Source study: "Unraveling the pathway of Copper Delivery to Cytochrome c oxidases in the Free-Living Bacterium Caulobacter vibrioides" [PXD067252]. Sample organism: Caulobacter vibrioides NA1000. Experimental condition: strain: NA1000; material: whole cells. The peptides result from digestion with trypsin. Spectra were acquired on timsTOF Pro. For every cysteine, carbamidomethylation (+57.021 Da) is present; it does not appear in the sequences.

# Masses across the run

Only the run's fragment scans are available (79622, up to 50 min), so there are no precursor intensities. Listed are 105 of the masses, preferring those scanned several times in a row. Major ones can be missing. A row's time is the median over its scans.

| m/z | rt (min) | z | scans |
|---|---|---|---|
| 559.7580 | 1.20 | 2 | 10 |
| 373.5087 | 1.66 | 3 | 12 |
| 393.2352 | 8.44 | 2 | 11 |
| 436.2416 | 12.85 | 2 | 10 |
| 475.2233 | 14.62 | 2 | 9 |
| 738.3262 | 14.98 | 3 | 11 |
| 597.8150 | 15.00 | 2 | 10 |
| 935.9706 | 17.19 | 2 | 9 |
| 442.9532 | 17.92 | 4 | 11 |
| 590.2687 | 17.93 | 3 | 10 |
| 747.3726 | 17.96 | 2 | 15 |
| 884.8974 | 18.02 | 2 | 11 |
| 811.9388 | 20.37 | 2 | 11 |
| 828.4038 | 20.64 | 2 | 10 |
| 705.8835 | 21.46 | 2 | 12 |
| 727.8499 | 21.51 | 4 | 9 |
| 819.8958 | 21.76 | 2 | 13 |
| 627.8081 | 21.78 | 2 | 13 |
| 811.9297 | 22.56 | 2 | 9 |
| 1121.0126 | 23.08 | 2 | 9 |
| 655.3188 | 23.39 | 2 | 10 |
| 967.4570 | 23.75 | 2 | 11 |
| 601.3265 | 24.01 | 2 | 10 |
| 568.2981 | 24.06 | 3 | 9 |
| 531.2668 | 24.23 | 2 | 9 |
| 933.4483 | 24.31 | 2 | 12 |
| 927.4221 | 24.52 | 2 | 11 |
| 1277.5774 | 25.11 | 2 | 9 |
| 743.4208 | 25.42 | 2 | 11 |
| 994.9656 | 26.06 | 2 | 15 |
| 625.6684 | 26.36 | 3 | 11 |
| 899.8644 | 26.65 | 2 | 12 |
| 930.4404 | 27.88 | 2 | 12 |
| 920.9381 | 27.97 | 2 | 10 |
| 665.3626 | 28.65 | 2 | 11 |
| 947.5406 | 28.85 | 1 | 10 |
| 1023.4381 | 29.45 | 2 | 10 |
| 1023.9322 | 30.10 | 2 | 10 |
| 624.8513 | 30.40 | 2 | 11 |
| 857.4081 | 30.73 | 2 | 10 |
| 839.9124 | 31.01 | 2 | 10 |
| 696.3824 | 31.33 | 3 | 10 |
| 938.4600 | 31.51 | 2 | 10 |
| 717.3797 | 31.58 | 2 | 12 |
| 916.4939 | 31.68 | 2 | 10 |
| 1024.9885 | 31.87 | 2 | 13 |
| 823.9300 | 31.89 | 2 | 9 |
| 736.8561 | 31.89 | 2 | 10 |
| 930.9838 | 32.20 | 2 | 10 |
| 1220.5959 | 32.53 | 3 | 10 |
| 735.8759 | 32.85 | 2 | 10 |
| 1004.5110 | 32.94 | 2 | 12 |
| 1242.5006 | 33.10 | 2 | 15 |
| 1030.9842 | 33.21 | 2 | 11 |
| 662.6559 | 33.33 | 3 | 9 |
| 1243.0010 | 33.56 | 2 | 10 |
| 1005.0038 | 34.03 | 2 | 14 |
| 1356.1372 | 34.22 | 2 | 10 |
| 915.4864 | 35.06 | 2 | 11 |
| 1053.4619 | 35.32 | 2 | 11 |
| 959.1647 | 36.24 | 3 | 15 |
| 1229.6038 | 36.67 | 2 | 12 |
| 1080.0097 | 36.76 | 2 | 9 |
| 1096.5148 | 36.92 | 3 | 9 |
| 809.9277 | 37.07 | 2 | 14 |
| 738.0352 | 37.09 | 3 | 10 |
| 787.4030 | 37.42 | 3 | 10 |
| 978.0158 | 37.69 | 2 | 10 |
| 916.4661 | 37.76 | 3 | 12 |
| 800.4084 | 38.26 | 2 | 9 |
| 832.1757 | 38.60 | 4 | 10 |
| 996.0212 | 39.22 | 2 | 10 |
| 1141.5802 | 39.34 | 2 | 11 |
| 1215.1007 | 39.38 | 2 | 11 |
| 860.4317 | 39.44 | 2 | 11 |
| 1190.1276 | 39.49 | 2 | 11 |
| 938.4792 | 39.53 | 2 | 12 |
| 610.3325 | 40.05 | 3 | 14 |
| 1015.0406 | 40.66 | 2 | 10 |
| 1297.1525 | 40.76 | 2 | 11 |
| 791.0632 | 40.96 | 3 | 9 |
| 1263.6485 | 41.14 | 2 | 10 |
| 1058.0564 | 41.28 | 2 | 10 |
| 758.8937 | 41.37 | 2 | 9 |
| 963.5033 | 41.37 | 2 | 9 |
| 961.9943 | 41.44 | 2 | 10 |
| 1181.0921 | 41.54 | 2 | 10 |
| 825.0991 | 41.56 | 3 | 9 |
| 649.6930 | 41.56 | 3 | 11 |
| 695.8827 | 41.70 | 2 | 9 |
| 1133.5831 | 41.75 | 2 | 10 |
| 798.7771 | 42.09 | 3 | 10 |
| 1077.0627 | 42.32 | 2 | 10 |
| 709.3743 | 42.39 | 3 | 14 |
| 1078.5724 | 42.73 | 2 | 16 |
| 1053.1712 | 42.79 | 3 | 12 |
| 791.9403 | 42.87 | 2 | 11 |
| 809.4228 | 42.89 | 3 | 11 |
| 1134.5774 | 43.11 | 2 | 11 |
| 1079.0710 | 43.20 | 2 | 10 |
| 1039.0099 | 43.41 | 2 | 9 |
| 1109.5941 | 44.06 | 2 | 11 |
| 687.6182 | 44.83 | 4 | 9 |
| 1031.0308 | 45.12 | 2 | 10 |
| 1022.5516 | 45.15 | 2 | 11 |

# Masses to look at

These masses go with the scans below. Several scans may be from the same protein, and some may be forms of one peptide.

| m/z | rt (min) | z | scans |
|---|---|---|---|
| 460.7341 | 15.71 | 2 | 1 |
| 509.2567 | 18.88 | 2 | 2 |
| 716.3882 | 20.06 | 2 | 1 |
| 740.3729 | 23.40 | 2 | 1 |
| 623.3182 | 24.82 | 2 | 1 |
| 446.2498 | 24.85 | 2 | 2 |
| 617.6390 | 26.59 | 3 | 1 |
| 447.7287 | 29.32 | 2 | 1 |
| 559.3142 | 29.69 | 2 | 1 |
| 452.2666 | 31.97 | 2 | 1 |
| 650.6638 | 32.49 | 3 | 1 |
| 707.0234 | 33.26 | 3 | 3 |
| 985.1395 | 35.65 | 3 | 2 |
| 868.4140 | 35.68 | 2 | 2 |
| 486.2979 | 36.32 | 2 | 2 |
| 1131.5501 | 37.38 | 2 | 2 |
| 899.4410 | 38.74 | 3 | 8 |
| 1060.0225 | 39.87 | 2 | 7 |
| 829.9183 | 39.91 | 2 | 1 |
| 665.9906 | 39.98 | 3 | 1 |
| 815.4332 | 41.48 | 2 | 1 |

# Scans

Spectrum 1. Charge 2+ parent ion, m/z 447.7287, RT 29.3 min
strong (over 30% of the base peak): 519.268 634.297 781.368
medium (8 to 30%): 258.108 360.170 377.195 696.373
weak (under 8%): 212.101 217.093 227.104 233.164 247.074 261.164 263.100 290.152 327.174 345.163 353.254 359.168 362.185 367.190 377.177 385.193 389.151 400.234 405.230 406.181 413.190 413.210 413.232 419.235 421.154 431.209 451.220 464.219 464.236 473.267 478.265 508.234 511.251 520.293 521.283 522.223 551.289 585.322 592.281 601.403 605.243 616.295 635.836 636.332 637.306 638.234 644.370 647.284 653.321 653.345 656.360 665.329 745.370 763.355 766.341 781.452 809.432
Peptide: LFDAAMAR
Assignment confidence: 99%
Competing matches: none close
Source protein: HTH tetR-type domain-containing protein (CCNA_00529, A0A0H3C4W5)
Assigned peaks: y3 = 377.195 | y5 = 519.268 | y6 = 634.297 | y7 = 781.368 | b2 = 261.164 | y3-NH3 = 360.170 | y4-NH3 = 431.209 | y6-H2O = 616.295 | y7-H2O = 763.355 | a2 = 233.164 | internal-DAA = 258.108 | internal-FD = 263.100 | internal-DAAM = 389.151

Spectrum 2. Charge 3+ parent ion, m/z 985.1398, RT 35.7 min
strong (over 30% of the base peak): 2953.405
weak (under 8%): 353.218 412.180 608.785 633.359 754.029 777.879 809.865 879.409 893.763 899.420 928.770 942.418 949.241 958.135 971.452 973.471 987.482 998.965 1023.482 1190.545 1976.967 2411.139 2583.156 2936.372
Peptide: AVSLGDAETLIQHPASM[Oxidation]THSPYTPEER
Assignment confidence: 60%
Competing matches: something else [40%]
Source protein: L-methionine gamma-lyase (CCNA_03271, A0A0H3CCV9), if the peptide is right
Assigned peaks: y10++ = 608.785 | y14++ = 809.865 | y16++ = 942.418 | y17++ = 998.965 | y21 = 2411.139 | b4-H2O = 353.218 | b20-NH3++ = 1023.482 | p = 2953.405

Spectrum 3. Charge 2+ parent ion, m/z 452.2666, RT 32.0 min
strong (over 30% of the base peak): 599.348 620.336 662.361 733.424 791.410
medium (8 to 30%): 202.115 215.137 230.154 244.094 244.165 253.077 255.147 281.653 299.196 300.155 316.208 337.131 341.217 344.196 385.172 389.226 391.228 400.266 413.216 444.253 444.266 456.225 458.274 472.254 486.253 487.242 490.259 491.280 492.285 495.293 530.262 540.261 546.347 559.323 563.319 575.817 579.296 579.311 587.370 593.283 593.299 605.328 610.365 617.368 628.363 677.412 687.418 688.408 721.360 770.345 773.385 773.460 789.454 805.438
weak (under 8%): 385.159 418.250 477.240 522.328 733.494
Peptide: AVLGATFPK
Assignment confidence: 99%
Competing matches: none close
Source protein: Uncharacterized protein (CCNA_02105, A0A0H3CB42)
Assigned peaks: y2 = 244.165 | y3 = 391.228 | y4 = 492.285 | y5 = 563.319 | y6 = 620.336 | y7 = 733.424 | b4 = 341.217 | b6-H2O = 495.293

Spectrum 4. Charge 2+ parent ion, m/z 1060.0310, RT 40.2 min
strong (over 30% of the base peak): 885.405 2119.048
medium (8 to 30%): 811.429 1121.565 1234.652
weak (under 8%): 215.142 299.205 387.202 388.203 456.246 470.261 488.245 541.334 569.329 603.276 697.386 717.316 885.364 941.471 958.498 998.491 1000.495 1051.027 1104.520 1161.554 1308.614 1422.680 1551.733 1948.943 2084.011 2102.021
Peptide: VAGVEIQNFYIPAGGDTPDR
Assignment confidence: 99%
Competing matches: none close
Source protein: Exodeoxyribonuclease III (CCNA_03821, A0A0H3CG43)
Assigned peaks: y3 = 387.202 | y4 = 488.245 | y5 = 603.276 | y7 = 717.316 | y9 = 885.405 | y10 = 998.491 | y11 = 1161.554 | y12 = 1308.614 | y13 = 1422.680 | y18 = 1948.943 | b5 = 456.246 | b6 = 569.329 | b7 = 697.386 | b8 = 811.429 | b9 = 958.498 | b10 = 1121.565 | b11 = 1234.652 | b9-NH3 = 941.471 | a6 = 541.334 | p-H2O++ = 1051.027 | p = 2119.048 | internal-VEIQ = 470.261

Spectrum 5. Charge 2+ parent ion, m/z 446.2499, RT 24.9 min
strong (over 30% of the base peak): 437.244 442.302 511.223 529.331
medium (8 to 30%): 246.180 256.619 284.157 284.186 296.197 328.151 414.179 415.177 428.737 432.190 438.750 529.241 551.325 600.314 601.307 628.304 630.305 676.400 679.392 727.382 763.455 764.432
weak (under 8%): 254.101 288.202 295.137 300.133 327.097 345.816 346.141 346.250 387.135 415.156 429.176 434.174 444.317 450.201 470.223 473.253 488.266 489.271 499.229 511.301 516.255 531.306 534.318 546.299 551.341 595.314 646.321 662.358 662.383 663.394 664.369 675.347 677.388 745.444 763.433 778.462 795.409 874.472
Peptide: QSFSPVVK
Assignment confidence: 99%
Competing matches: none close
Source protein: DegP/HtrA-family serine protease (CCNA_01341, A0A0H3C696)
Assigned peaks: y2 = 246.180 | y4 = 442.302 | y5 = 529.331 | y6 = 676.400 | y7 = 763.433 | b4 = 450.201 | b6 = 646.321 | b3-NH3 = 346.141 | b4-H2O = 432.190 | b5-H2O = 529.241 | b6-H2O = 628.304 | b7-H2O = 727.382 | p-H2O++ = 437.244 | internal-PVV = 296.197

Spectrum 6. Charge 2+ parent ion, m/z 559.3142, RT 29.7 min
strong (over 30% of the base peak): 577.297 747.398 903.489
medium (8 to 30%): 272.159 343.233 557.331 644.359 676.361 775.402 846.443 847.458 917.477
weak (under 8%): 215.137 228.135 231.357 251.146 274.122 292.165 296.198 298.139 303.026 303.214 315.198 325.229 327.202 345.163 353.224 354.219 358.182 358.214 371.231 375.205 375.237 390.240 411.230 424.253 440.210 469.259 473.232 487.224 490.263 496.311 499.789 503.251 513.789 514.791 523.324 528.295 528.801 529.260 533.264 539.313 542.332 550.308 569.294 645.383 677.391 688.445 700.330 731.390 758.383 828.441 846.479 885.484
Peptide: TIGVAVSDVTR
Assignment confidence: 99%
Competing matches: none close
Source protein: Putative pre-16S rRNA nuclease (CCNA_02521, B8GZJ7)
Assigned peaks: y3 = 375.237 | y4 = 490.263 | y5 = 577.297 | y6 = 676.361 | y7 = 747.398 | y8 = 846.479 | y9 = 903.489 | b2 = 215.137 | b3 = 272.159 | b4 = 371.231 | y3-NH3 = 358.214 | y4-NH3 = 473.232 | y8-H2O = 828.441 | y9-H2O = 885.484 | y10-H2O++ = 499.789 | b4-H2O = 353.224 | b5-H2O = 424.253 | b6-H2O = 523.324 | a4 = 343.233 | p-H2O++ = 550.308 | internal-GVA = 228.135 | internal-GVAV = 327.202
Further peaks fit a co-eluting peptide: AMAAMSPAELK, 2+, precursor 560.28. Ions: b3 = 274.122 | y5 = 557.331 | y6 = 644.359 | y7 = 775.402 | y8 = 846.443 | y9 = 917.477

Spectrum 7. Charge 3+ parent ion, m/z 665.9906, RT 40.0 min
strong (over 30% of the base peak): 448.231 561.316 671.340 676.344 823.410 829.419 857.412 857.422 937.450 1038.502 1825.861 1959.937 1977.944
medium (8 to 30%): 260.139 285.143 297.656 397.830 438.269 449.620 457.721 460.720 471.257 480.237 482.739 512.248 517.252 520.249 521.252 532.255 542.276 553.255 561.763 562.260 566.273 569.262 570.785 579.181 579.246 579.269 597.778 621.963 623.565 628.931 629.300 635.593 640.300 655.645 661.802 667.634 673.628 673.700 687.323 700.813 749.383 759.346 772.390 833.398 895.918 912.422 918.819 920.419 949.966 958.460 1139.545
Peptide: not identified

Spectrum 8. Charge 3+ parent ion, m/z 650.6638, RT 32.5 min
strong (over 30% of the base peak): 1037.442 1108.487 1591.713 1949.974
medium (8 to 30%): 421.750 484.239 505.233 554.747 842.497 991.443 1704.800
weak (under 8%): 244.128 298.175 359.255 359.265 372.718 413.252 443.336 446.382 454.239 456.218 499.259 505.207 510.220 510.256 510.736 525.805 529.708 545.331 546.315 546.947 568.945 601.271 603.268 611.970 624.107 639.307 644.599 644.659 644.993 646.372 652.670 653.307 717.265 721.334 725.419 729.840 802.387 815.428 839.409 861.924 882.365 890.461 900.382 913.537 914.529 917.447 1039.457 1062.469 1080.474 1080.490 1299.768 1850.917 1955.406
Peptide: EWERPSDHAPVTADLKV
Assignment confidence: 99%
Competing matches: none close
Source protein: Exodeoxyribonuclease III (CCNA_03821, A0A0H3CG43)
Assigned peaks: y3 = 359.265 | y5 = 545.331 | y6 = 646.372 | y8 = 842.497 | y8++ = 421.750 | y9 = 913.537 | y10++ = 525.805 | b4 = 601.271 | b7 = 900.382 | b8 = 1037.442 | b9 = 1108.487 | b9++ = 554.747 | b10++ = 603.268 | b14 = 1591.713 | b15 = 1704.800 | b7-H2O = 882.365 | b8-H2O++ = 510.220 | b13-H2O++ = 729.840 | a9 = 1080.490 | p-H2O+++ = 644.659 | p-NH3+++ = 644.993 | p = 1949.974 | internal-PVT = 298.175 | internal-RPSD = 456.218 | internal-PVTAD = 484.239

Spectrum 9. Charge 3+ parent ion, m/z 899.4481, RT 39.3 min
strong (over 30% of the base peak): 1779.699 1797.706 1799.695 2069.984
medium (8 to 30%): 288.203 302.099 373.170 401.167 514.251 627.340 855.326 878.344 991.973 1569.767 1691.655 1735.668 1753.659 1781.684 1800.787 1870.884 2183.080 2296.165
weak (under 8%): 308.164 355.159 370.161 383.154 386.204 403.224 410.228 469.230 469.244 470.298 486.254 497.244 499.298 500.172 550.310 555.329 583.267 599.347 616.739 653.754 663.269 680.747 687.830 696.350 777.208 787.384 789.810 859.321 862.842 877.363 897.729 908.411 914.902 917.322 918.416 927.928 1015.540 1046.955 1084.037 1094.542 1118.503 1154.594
Peptide: EGDVILSIDGQPVNDEGGGAFAIGTHK
Assignment confidence: 90%
Competing matches: none close
Source protein: DegP/HtrA-family serine protease (CCNA_01341, A0A0H3C696)
Assigned peaks: y5 = 555.329 | y11 = 1015.540 | y16 = 1569.767 | y20++ = 991.973 | y21 = 2069.984 | y22 = 2183.080 | y23 = 2296.165 | b3 = 302.099 | b4 = 401.167 | b5 = 514.251 | b6 = 627.340 | b4-H2O = 383.154 | b7-H2O = 696.350 | a4 = 373.170 | a5 = 486.254

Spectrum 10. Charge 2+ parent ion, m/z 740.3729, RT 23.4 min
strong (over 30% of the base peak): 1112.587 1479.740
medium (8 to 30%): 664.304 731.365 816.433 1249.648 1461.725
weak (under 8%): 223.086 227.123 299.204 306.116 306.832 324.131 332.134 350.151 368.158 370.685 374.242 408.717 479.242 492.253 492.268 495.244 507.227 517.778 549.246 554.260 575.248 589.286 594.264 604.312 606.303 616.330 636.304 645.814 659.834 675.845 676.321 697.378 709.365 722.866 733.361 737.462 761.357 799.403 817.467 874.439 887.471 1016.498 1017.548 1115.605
Peptide: ETHPQAPLNPYGR
Assignment confidence: 99%
Competing matches: none close
Source protein: UDP-glucose 4-epimerase (CCNA_00090, A0A0H3C4G6)
Assigned peaks: y4 = 492.253 | y5 = 606.303 | y7 = 816.433 | y7++ = 408.717 | y8 = 887.471 | y10 = 1112.587 | y11 = 1249.648 | y12++ = 675.845 | b3 = 368.158 | b6 = 664.304 | b7 = 761.357 | b8 = 874.439 | y7-NH3 = 799.403 | b3-H2O = 350.151 | b5-H2O = 575.248 | a7 = 733.361 | p-H2O++ = 731.365 | p = 1479.740

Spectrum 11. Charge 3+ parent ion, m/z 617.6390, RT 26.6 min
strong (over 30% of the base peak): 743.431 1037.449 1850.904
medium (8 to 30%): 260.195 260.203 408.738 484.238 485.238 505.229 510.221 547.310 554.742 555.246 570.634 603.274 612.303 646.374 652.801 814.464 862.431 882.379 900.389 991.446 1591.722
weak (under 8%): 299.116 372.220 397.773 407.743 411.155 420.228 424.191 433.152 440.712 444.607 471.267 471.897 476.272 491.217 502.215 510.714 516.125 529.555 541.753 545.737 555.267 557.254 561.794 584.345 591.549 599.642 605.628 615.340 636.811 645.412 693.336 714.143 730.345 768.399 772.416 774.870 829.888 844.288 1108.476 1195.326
Compared with scan 8, the neutral mass is about 99.07 Da lighter. Recurring here: that scan's b7, b8, b9, b9++, b10++ and b14. Moved by the same mass, divided by the ion's charge: that scan's y3 to 260.195 (y2 here), y6 to 547.310 (y5 here), y8 to 743.431 (y7 here), y8++ to 372.220 (y7++ here), y9 to 814.464 (y8 here).
Peptide: EWERPSDHAPVTADLK
Assignment confidence: 90%
Competing matches: none close
Source protein: Exodeoxyribonuclease III (CCNA_03821, A0A0H3CG43)
Assigned peaks: y2 = 260.195 | y5 = 547.310 | y6 = 646.374 | y7 = 743.431 | y7++ = 372.220 | y8 = 814.464 | y8++ = 407.743 | y9++ = 476.272 | y14++ = 768.399 | b7 = 900.389 | b8 = 1037.449 | b9 = 1108.476 | b9++ = 554.742 | b10++ = 603.274 | b11++ = 652.801 | b14 = 1591.722 | b7-H2O = 882.379 | b8-H2O++ = 510.221 | b8-NH3++ = 510.714 | b9-H2O++ = 545.737 | b13-NH3++ = 730.345 | p = 1850.904 | internal-PVTAD = 484.238

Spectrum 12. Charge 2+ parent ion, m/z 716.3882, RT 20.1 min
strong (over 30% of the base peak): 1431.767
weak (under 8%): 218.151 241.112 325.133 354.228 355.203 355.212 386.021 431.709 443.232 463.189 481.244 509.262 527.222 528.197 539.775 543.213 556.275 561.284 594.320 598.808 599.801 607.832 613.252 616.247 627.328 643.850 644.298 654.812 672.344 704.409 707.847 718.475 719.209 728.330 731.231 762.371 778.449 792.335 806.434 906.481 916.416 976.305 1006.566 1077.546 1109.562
Peptide: RPGDAPVLVGDHAK
Assignment confidence: 60%
Competing matches: something else [40%]
Source protein: UDP-glucose 4-epimerase (CCNA_00090, A0A0H3C4G6), if the peptide is right
Assigned peaks: y2 = 218.151 | y3 = 355.212 | y10 = 1006.566 | b12-H2O++ = 598.808 | p = 1431.767

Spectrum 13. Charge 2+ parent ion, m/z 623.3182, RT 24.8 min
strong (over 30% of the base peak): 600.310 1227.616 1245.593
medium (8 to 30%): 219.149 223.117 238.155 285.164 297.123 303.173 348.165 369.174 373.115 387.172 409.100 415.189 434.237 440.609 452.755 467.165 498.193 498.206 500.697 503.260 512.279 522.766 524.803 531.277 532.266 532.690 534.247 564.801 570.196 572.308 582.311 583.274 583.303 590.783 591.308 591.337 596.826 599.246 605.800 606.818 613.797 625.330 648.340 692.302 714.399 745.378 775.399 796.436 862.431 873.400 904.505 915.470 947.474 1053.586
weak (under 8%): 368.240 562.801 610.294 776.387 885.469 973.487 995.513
Peptide: QGLSM[Oxidation]LPAEQR
Assignment confidence: 90%
Competing matches: none close
Source protein: RNA polymerase EcfG family sigma factor sigT (sigT, A0A0H3CDS0)
Assigned peaks: y2 = 303.173 | y4 = 503.260 | y5 = 600.310 | y8 = 947.474 | y2-H2O = 285.164 | y3-NH3 = 415.189 | y5-H2O = 582.311 | y5-NH3 = 583.274 | y7-CH4SO = 796.436 | b4-NH3 = 369.174

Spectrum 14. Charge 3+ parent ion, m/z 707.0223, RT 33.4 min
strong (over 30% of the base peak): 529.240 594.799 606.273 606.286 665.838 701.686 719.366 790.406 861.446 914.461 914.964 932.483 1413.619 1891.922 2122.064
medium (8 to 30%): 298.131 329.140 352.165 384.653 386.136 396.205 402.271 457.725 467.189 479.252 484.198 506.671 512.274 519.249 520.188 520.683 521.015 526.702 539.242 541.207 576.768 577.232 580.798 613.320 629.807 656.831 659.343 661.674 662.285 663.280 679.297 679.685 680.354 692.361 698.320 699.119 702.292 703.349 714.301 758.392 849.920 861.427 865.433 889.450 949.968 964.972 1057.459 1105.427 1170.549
Peptide: QVDM[Oxidation]TRPETLAAAISDQTR
Assignment confidence: 90%
Competing matches: none close
Source protein: L-methionine gamma-lyase (CCNA_03271, A0A0H3CCV9)
Assigned peaks: y4 = 519.249 | y5 = 606.286 | y6 = 719.366 | y7 = 790.406 | y8 = 861.446 | y9 = 932.483 | y17 = 1891.922 | b11++ = 629.807 | y9-H2O = 914.461 | b9-NH3 = 1057.459 | b9-NH3++ = 529.240 | b10-NH3 = 1170.549 | internal-PETLA = 512.274

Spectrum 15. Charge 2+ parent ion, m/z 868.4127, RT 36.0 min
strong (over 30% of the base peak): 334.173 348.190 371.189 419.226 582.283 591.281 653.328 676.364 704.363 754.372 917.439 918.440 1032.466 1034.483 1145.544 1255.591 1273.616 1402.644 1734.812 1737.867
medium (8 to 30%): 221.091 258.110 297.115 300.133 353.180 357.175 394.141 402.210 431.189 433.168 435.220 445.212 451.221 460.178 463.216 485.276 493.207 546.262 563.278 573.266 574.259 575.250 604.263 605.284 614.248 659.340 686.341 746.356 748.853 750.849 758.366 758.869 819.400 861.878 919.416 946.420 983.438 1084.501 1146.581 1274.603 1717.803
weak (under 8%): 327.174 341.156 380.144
Peptide: GYLEQIDYTAYASNK
Assignment confidence: 99%
Competing matches: none close
Source protein: Uncharacterized protein (CCNA_02105, A0A0H3CB42)
Assigned peaks: y3 = 348.190 | y4 = 419.226 | y5 = 582.283 | y6 = 653.328 | y7 = 754.372 | y8 = 917.439 | y9 = 1032.466 | y10 = 1145.544 | y11 = 1273.616 | y12 = 1402.644 | y13++ = 758.366 | b2 = 221.091 | b3 = 334.173 | b4 = 463.216 | b5 = 591.281 | b6 = 704.363 | b7 = 819.400 | y11-H2O = 1255.591 | b4-H2O = 445.212 | b5-H2O = 573.266 | b5-NH3 = 574.259 | b6-H2O = 686.341 | a6 = 676.364 | internal-EQ = 258.110 | internal-QID = 357.175 | internal-DYT = 380.144 | y13++ 13C = 758.869

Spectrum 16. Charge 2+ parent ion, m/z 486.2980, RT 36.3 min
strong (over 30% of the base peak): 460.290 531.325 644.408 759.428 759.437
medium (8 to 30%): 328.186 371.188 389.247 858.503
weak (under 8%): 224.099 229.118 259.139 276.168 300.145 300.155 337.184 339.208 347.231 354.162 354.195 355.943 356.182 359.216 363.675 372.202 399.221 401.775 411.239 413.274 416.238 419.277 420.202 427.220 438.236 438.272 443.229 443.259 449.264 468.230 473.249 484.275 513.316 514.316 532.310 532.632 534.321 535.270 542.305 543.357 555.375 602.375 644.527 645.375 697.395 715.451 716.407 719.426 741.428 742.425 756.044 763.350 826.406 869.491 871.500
Peptide: LVDIAAITR
Assignment confidence: 99%
Competing matches: none close
Source protein: L-methionine gamma-lyase (CCNA_03271, A0A0H3CCV9)
Assigned peaks: y2 = 276.168 | y3 = 389.247 | y4 = 460.290 | y5 = 531.325 | y6 = 644.408 | y7 = 759.437 | y8 = 858.503 | b3 = 328.186 | y2-NH3 = 259.139 | y4-NH3 = 443.259 | y5-H2O = 513.316 | y7-H2O = 741.428 | internal-DI = 229.118 | internal-DIA = 300.155 | internal-VDIA = 399.221

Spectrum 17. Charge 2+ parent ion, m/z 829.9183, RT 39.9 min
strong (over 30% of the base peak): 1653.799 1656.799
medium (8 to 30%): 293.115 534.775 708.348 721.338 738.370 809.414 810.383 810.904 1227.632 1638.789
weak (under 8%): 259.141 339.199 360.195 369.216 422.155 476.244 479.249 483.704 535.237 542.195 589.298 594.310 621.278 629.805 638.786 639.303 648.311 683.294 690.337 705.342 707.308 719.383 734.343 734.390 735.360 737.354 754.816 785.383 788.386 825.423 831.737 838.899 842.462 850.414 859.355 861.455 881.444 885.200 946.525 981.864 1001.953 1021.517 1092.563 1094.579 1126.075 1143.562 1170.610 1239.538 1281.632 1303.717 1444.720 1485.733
Peptide: LTYEELTAVYEATR
Assignment confidence: 90%
Competing matches: none close
Source protein: Uncharacterized protein (CCNA_02105, A0A0H3CB42)
Assigned peaks: y4 = 476.244 | y5 = 639.303 | y6 = 738.370 | y7 = 809.414 | y11 = 1281.632 | y12 = 1444.720 | b7 = 850.414 | y2-NH3 = 259.141 | y6-NH3 = 721.338 | b3-H2O = 360.195

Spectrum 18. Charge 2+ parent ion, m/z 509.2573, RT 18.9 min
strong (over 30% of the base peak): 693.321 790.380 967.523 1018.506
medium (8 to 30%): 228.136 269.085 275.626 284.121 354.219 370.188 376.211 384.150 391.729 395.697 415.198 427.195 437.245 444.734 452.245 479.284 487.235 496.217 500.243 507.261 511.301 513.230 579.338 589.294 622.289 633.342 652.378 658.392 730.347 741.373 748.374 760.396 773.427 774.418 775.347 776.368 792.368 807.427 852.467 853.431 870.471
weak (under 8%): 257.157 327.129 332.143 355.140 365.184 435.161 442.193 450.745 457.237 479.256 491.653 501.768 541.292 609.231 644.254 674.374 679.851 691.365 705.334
Peptide: QVPADAASMK
Assignment confidence: 99%
Competing matches: none close
Source protein: DegP/HtrA-family serine protease (CCNA_01341, A0A0H3C696)
Assigned peaks: y3 = 365.184 | y5 = 507.261 | y6 = 622.289 | y7 = 693.321 | y8 = 790.380 | y8++ = 395.697 | b2 = 228.136 | internal-PADAAS = 513.230

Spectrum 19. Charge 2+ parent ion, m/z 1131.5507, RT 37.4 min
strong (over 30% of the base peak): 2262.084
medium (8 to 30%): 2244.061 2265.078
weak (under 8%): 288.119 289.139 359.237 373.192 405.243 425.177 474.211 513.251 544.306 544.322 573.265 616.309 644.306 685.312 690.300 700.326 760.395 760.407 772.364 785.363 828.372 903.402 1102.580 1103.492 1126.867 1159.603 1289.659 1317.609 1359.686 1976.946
Peptide: WVSEAAQMAEGGATLSEGQLAR
Assignment confidence: 99%
Competing matches: none close
Source protein: Uncharacterized protein (CCNA_02105, A0A0H3CB42)
Assigned peaks: y3 = 359.237 | y5 = 544.322 | y7 = 760.395 | y11 = 1102.580 | y12 = 1159.603 | y14 = 1359.686 | y20 = 1976.946 | b3 = 373.192 | b5 = 573.265 | b6 = 644.306 | b7 = 772.364 | b8 = 903.402 | b10 = 1103.492 | a6 = 616.309 | p = 2262.084

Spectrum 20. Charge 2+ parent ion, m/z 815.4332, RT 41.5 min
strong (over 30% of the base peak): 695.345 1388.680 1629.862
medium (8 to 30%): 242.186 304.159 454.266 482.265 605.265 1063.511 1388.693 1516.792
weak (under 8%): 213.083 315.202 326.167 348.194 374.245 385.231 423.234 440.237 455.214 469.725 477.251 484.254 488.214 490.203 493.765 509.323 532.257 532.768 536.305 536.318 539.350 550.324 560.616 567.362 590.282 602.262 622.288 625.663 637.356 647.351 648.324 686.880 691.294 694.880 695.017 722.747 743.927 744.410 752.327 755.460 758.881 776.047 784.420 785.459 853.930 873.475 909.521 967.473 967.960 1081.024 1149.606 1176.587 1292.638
Peptide: LKPDLPITFWDER
Assignment confidence: 99%
Competing matches: none close
Source protein: Putative pre-16S rRNA nuclease (CCNA_02521, B8GZJ7)
Assigned peaks: y2 = 304.159 | y4 = 605.265 | y5 = 752.327 | y8 = 1063.511 | y8++ = 532.257 | y9 = 1176.587 | y11 = 1388.680 | y12 = 1516.792 | y12++ = 758.881 | b2 = 242.186 | b4 = 454.266 | b5-NH3 = 550.324 | internal-PDL = 326.167 | internal-PDLPI = 536.305

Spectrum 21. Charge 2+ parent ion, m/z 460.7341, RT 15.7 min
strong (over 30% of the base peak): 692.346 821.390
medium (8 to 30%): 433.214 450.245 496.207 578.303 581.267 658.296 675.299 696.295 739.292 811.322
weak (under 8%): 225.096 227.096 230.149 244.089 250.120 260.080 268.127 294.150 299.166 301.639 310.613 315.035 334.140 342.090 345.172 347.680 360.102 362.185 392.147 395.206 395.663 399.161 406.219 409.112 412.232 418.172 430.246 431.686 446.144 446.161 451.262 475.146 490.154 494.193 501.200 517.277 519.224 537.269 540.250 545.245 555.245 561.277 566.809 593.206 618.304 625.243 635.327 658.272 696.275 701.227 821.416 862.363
Peptide: VEGGQFQR
Assignment confidence: 99%
Competing matches: none close
Source protein: Uncharacterized protein (CCNA_02105, A0A0H3CB42)
Assigned peaks: y3 = 450.245 | y4 = 578.303 | y5 = 635.327 | y6 = 692.346 | y7 = 821.390 | y4-NH3 = 561.277 | y5-NH3 = 618.304 | b3-H2O = 268.127

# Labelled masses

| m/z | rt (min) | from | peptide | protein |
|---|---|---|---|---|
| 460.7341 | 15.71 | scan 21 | VEGGQFQR | Uncharacterized protein (A0A0H3CB42) |
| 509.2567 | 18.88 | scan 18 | QVPADAASMK | DegP/HtrA-family serine protease (A0A0H3C696) |
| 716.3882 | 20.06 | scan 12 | RPGDAPVLVGDHAK (uncertain) | UDP-glucose 4-epimerase (A0A0H3C4G6), if the peptide is right |
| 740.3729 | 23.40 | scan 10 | ETHPQAPLNPYGR | UDP-glucose 4-epimerase (A0A0H3C4G6) |
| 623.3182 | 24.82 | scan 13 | QGLSM[Oxidation]LPAEQR | sigT |
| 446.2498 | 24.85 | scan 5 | QSFSPVVK | DegP/HtrA-family serine protease (A0A0H3C696) |
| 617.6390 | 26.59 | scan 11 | EWERPSDHAPVTADLK | Exodeoxyribonuclease III (A0A0H3CG43) |
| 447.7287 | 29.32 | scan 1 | LFDAAMAR | HTH tetR-type domain-containing protein (A0A0H3C4W5) |
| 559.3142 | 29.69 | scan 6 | TIGVAVSDVTR | CCNA_02521 |
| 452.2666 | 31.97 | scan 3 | AVLGATFPK | Uncharacterized protein (A0A0H3CB42) |
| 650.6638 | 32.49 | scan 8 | EWERPSDHAPVTADLKV | Exodeoxyribonuclease III (A0A0H3CG43) |
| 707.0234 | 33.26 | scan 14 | QVDM[Oxidation]TRPETLAAAISDQTR | L-methionine gamma-lyase (A0A0H3CCV9) |
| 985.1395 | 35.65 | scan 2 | AVSLGDAETLIQHPASM[Oxidation]THSPYTPEER (uncertain) | L-methionine gamma-lyase (A0A0H3CCV9), if the peptide is right |
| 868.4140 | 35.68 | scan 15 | GYLEQIDYTAYASNK | Uncharacterized protein (A0A0H3CB42) |
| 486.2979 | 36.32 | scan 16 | LVDIAAITR | L-methionine gamma-lyase (A0A0H3CCV9) |
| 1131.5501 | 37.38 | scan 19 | WVSEAAQMAEGGATLSEGQLAR | Uncharacterized protein (A0A0H3CB42) |
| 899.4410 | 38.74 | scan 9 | EGDVILSIDGQPVNDEGGGAFAIGTHK | DegP/HtrA-family serine protease (A0A0H3C696) |
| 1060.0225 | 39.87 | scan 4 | VAGVEIQNFYIPAGGDTPDR | Exodeoxyribonuclease III (A0A0H3CG43) |
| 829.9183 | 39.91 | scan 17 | LTYEELTAVYEATR | Uncharacterized protein (A0A0H3CB42) |
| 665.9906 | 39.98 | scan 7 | unknown | - |
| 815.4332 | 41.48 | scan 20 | LKPDLPITFWDER | CCNA_02521 |

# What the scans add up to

- Scans 3, 15, 17, 19 and 21: 5 peptides of Uncharacterized protein (CCNA_02105, A0A0H3CB42). These scans cover residues 30-61, 73-94 and 100-113 of its 128 residues.
- Scans 4, 8 and 11: 3 peptides of Exodeoxyribonuclease III (CCNA_03821, A0A0H3CG43). These scans cover residues 97-116 and 252-268 of its 268 residues.
- Scans 5, 9 and 18: 3 peptides of DegP/HtrA-family serine protease (CCNA_01341, A0A0H3C696). These scans cover residues 41-58 and 318-344 of its 472 residues.
- Scans 6 and 20: 2 peptides of Putative pre-16S rRNA nuclease (CCNA_02521, B8GZJ7). These scans cover residues 28-38 and 100-112 of its 156 residues.
- Scans 14 and 16: 2 peptides of L-methionine gamma-lyase (CCNA_03271, A0A0H3CCV9). These scans cover residues 132-150 and 164-172 of its 401 residues. Scan 2 may belong here too.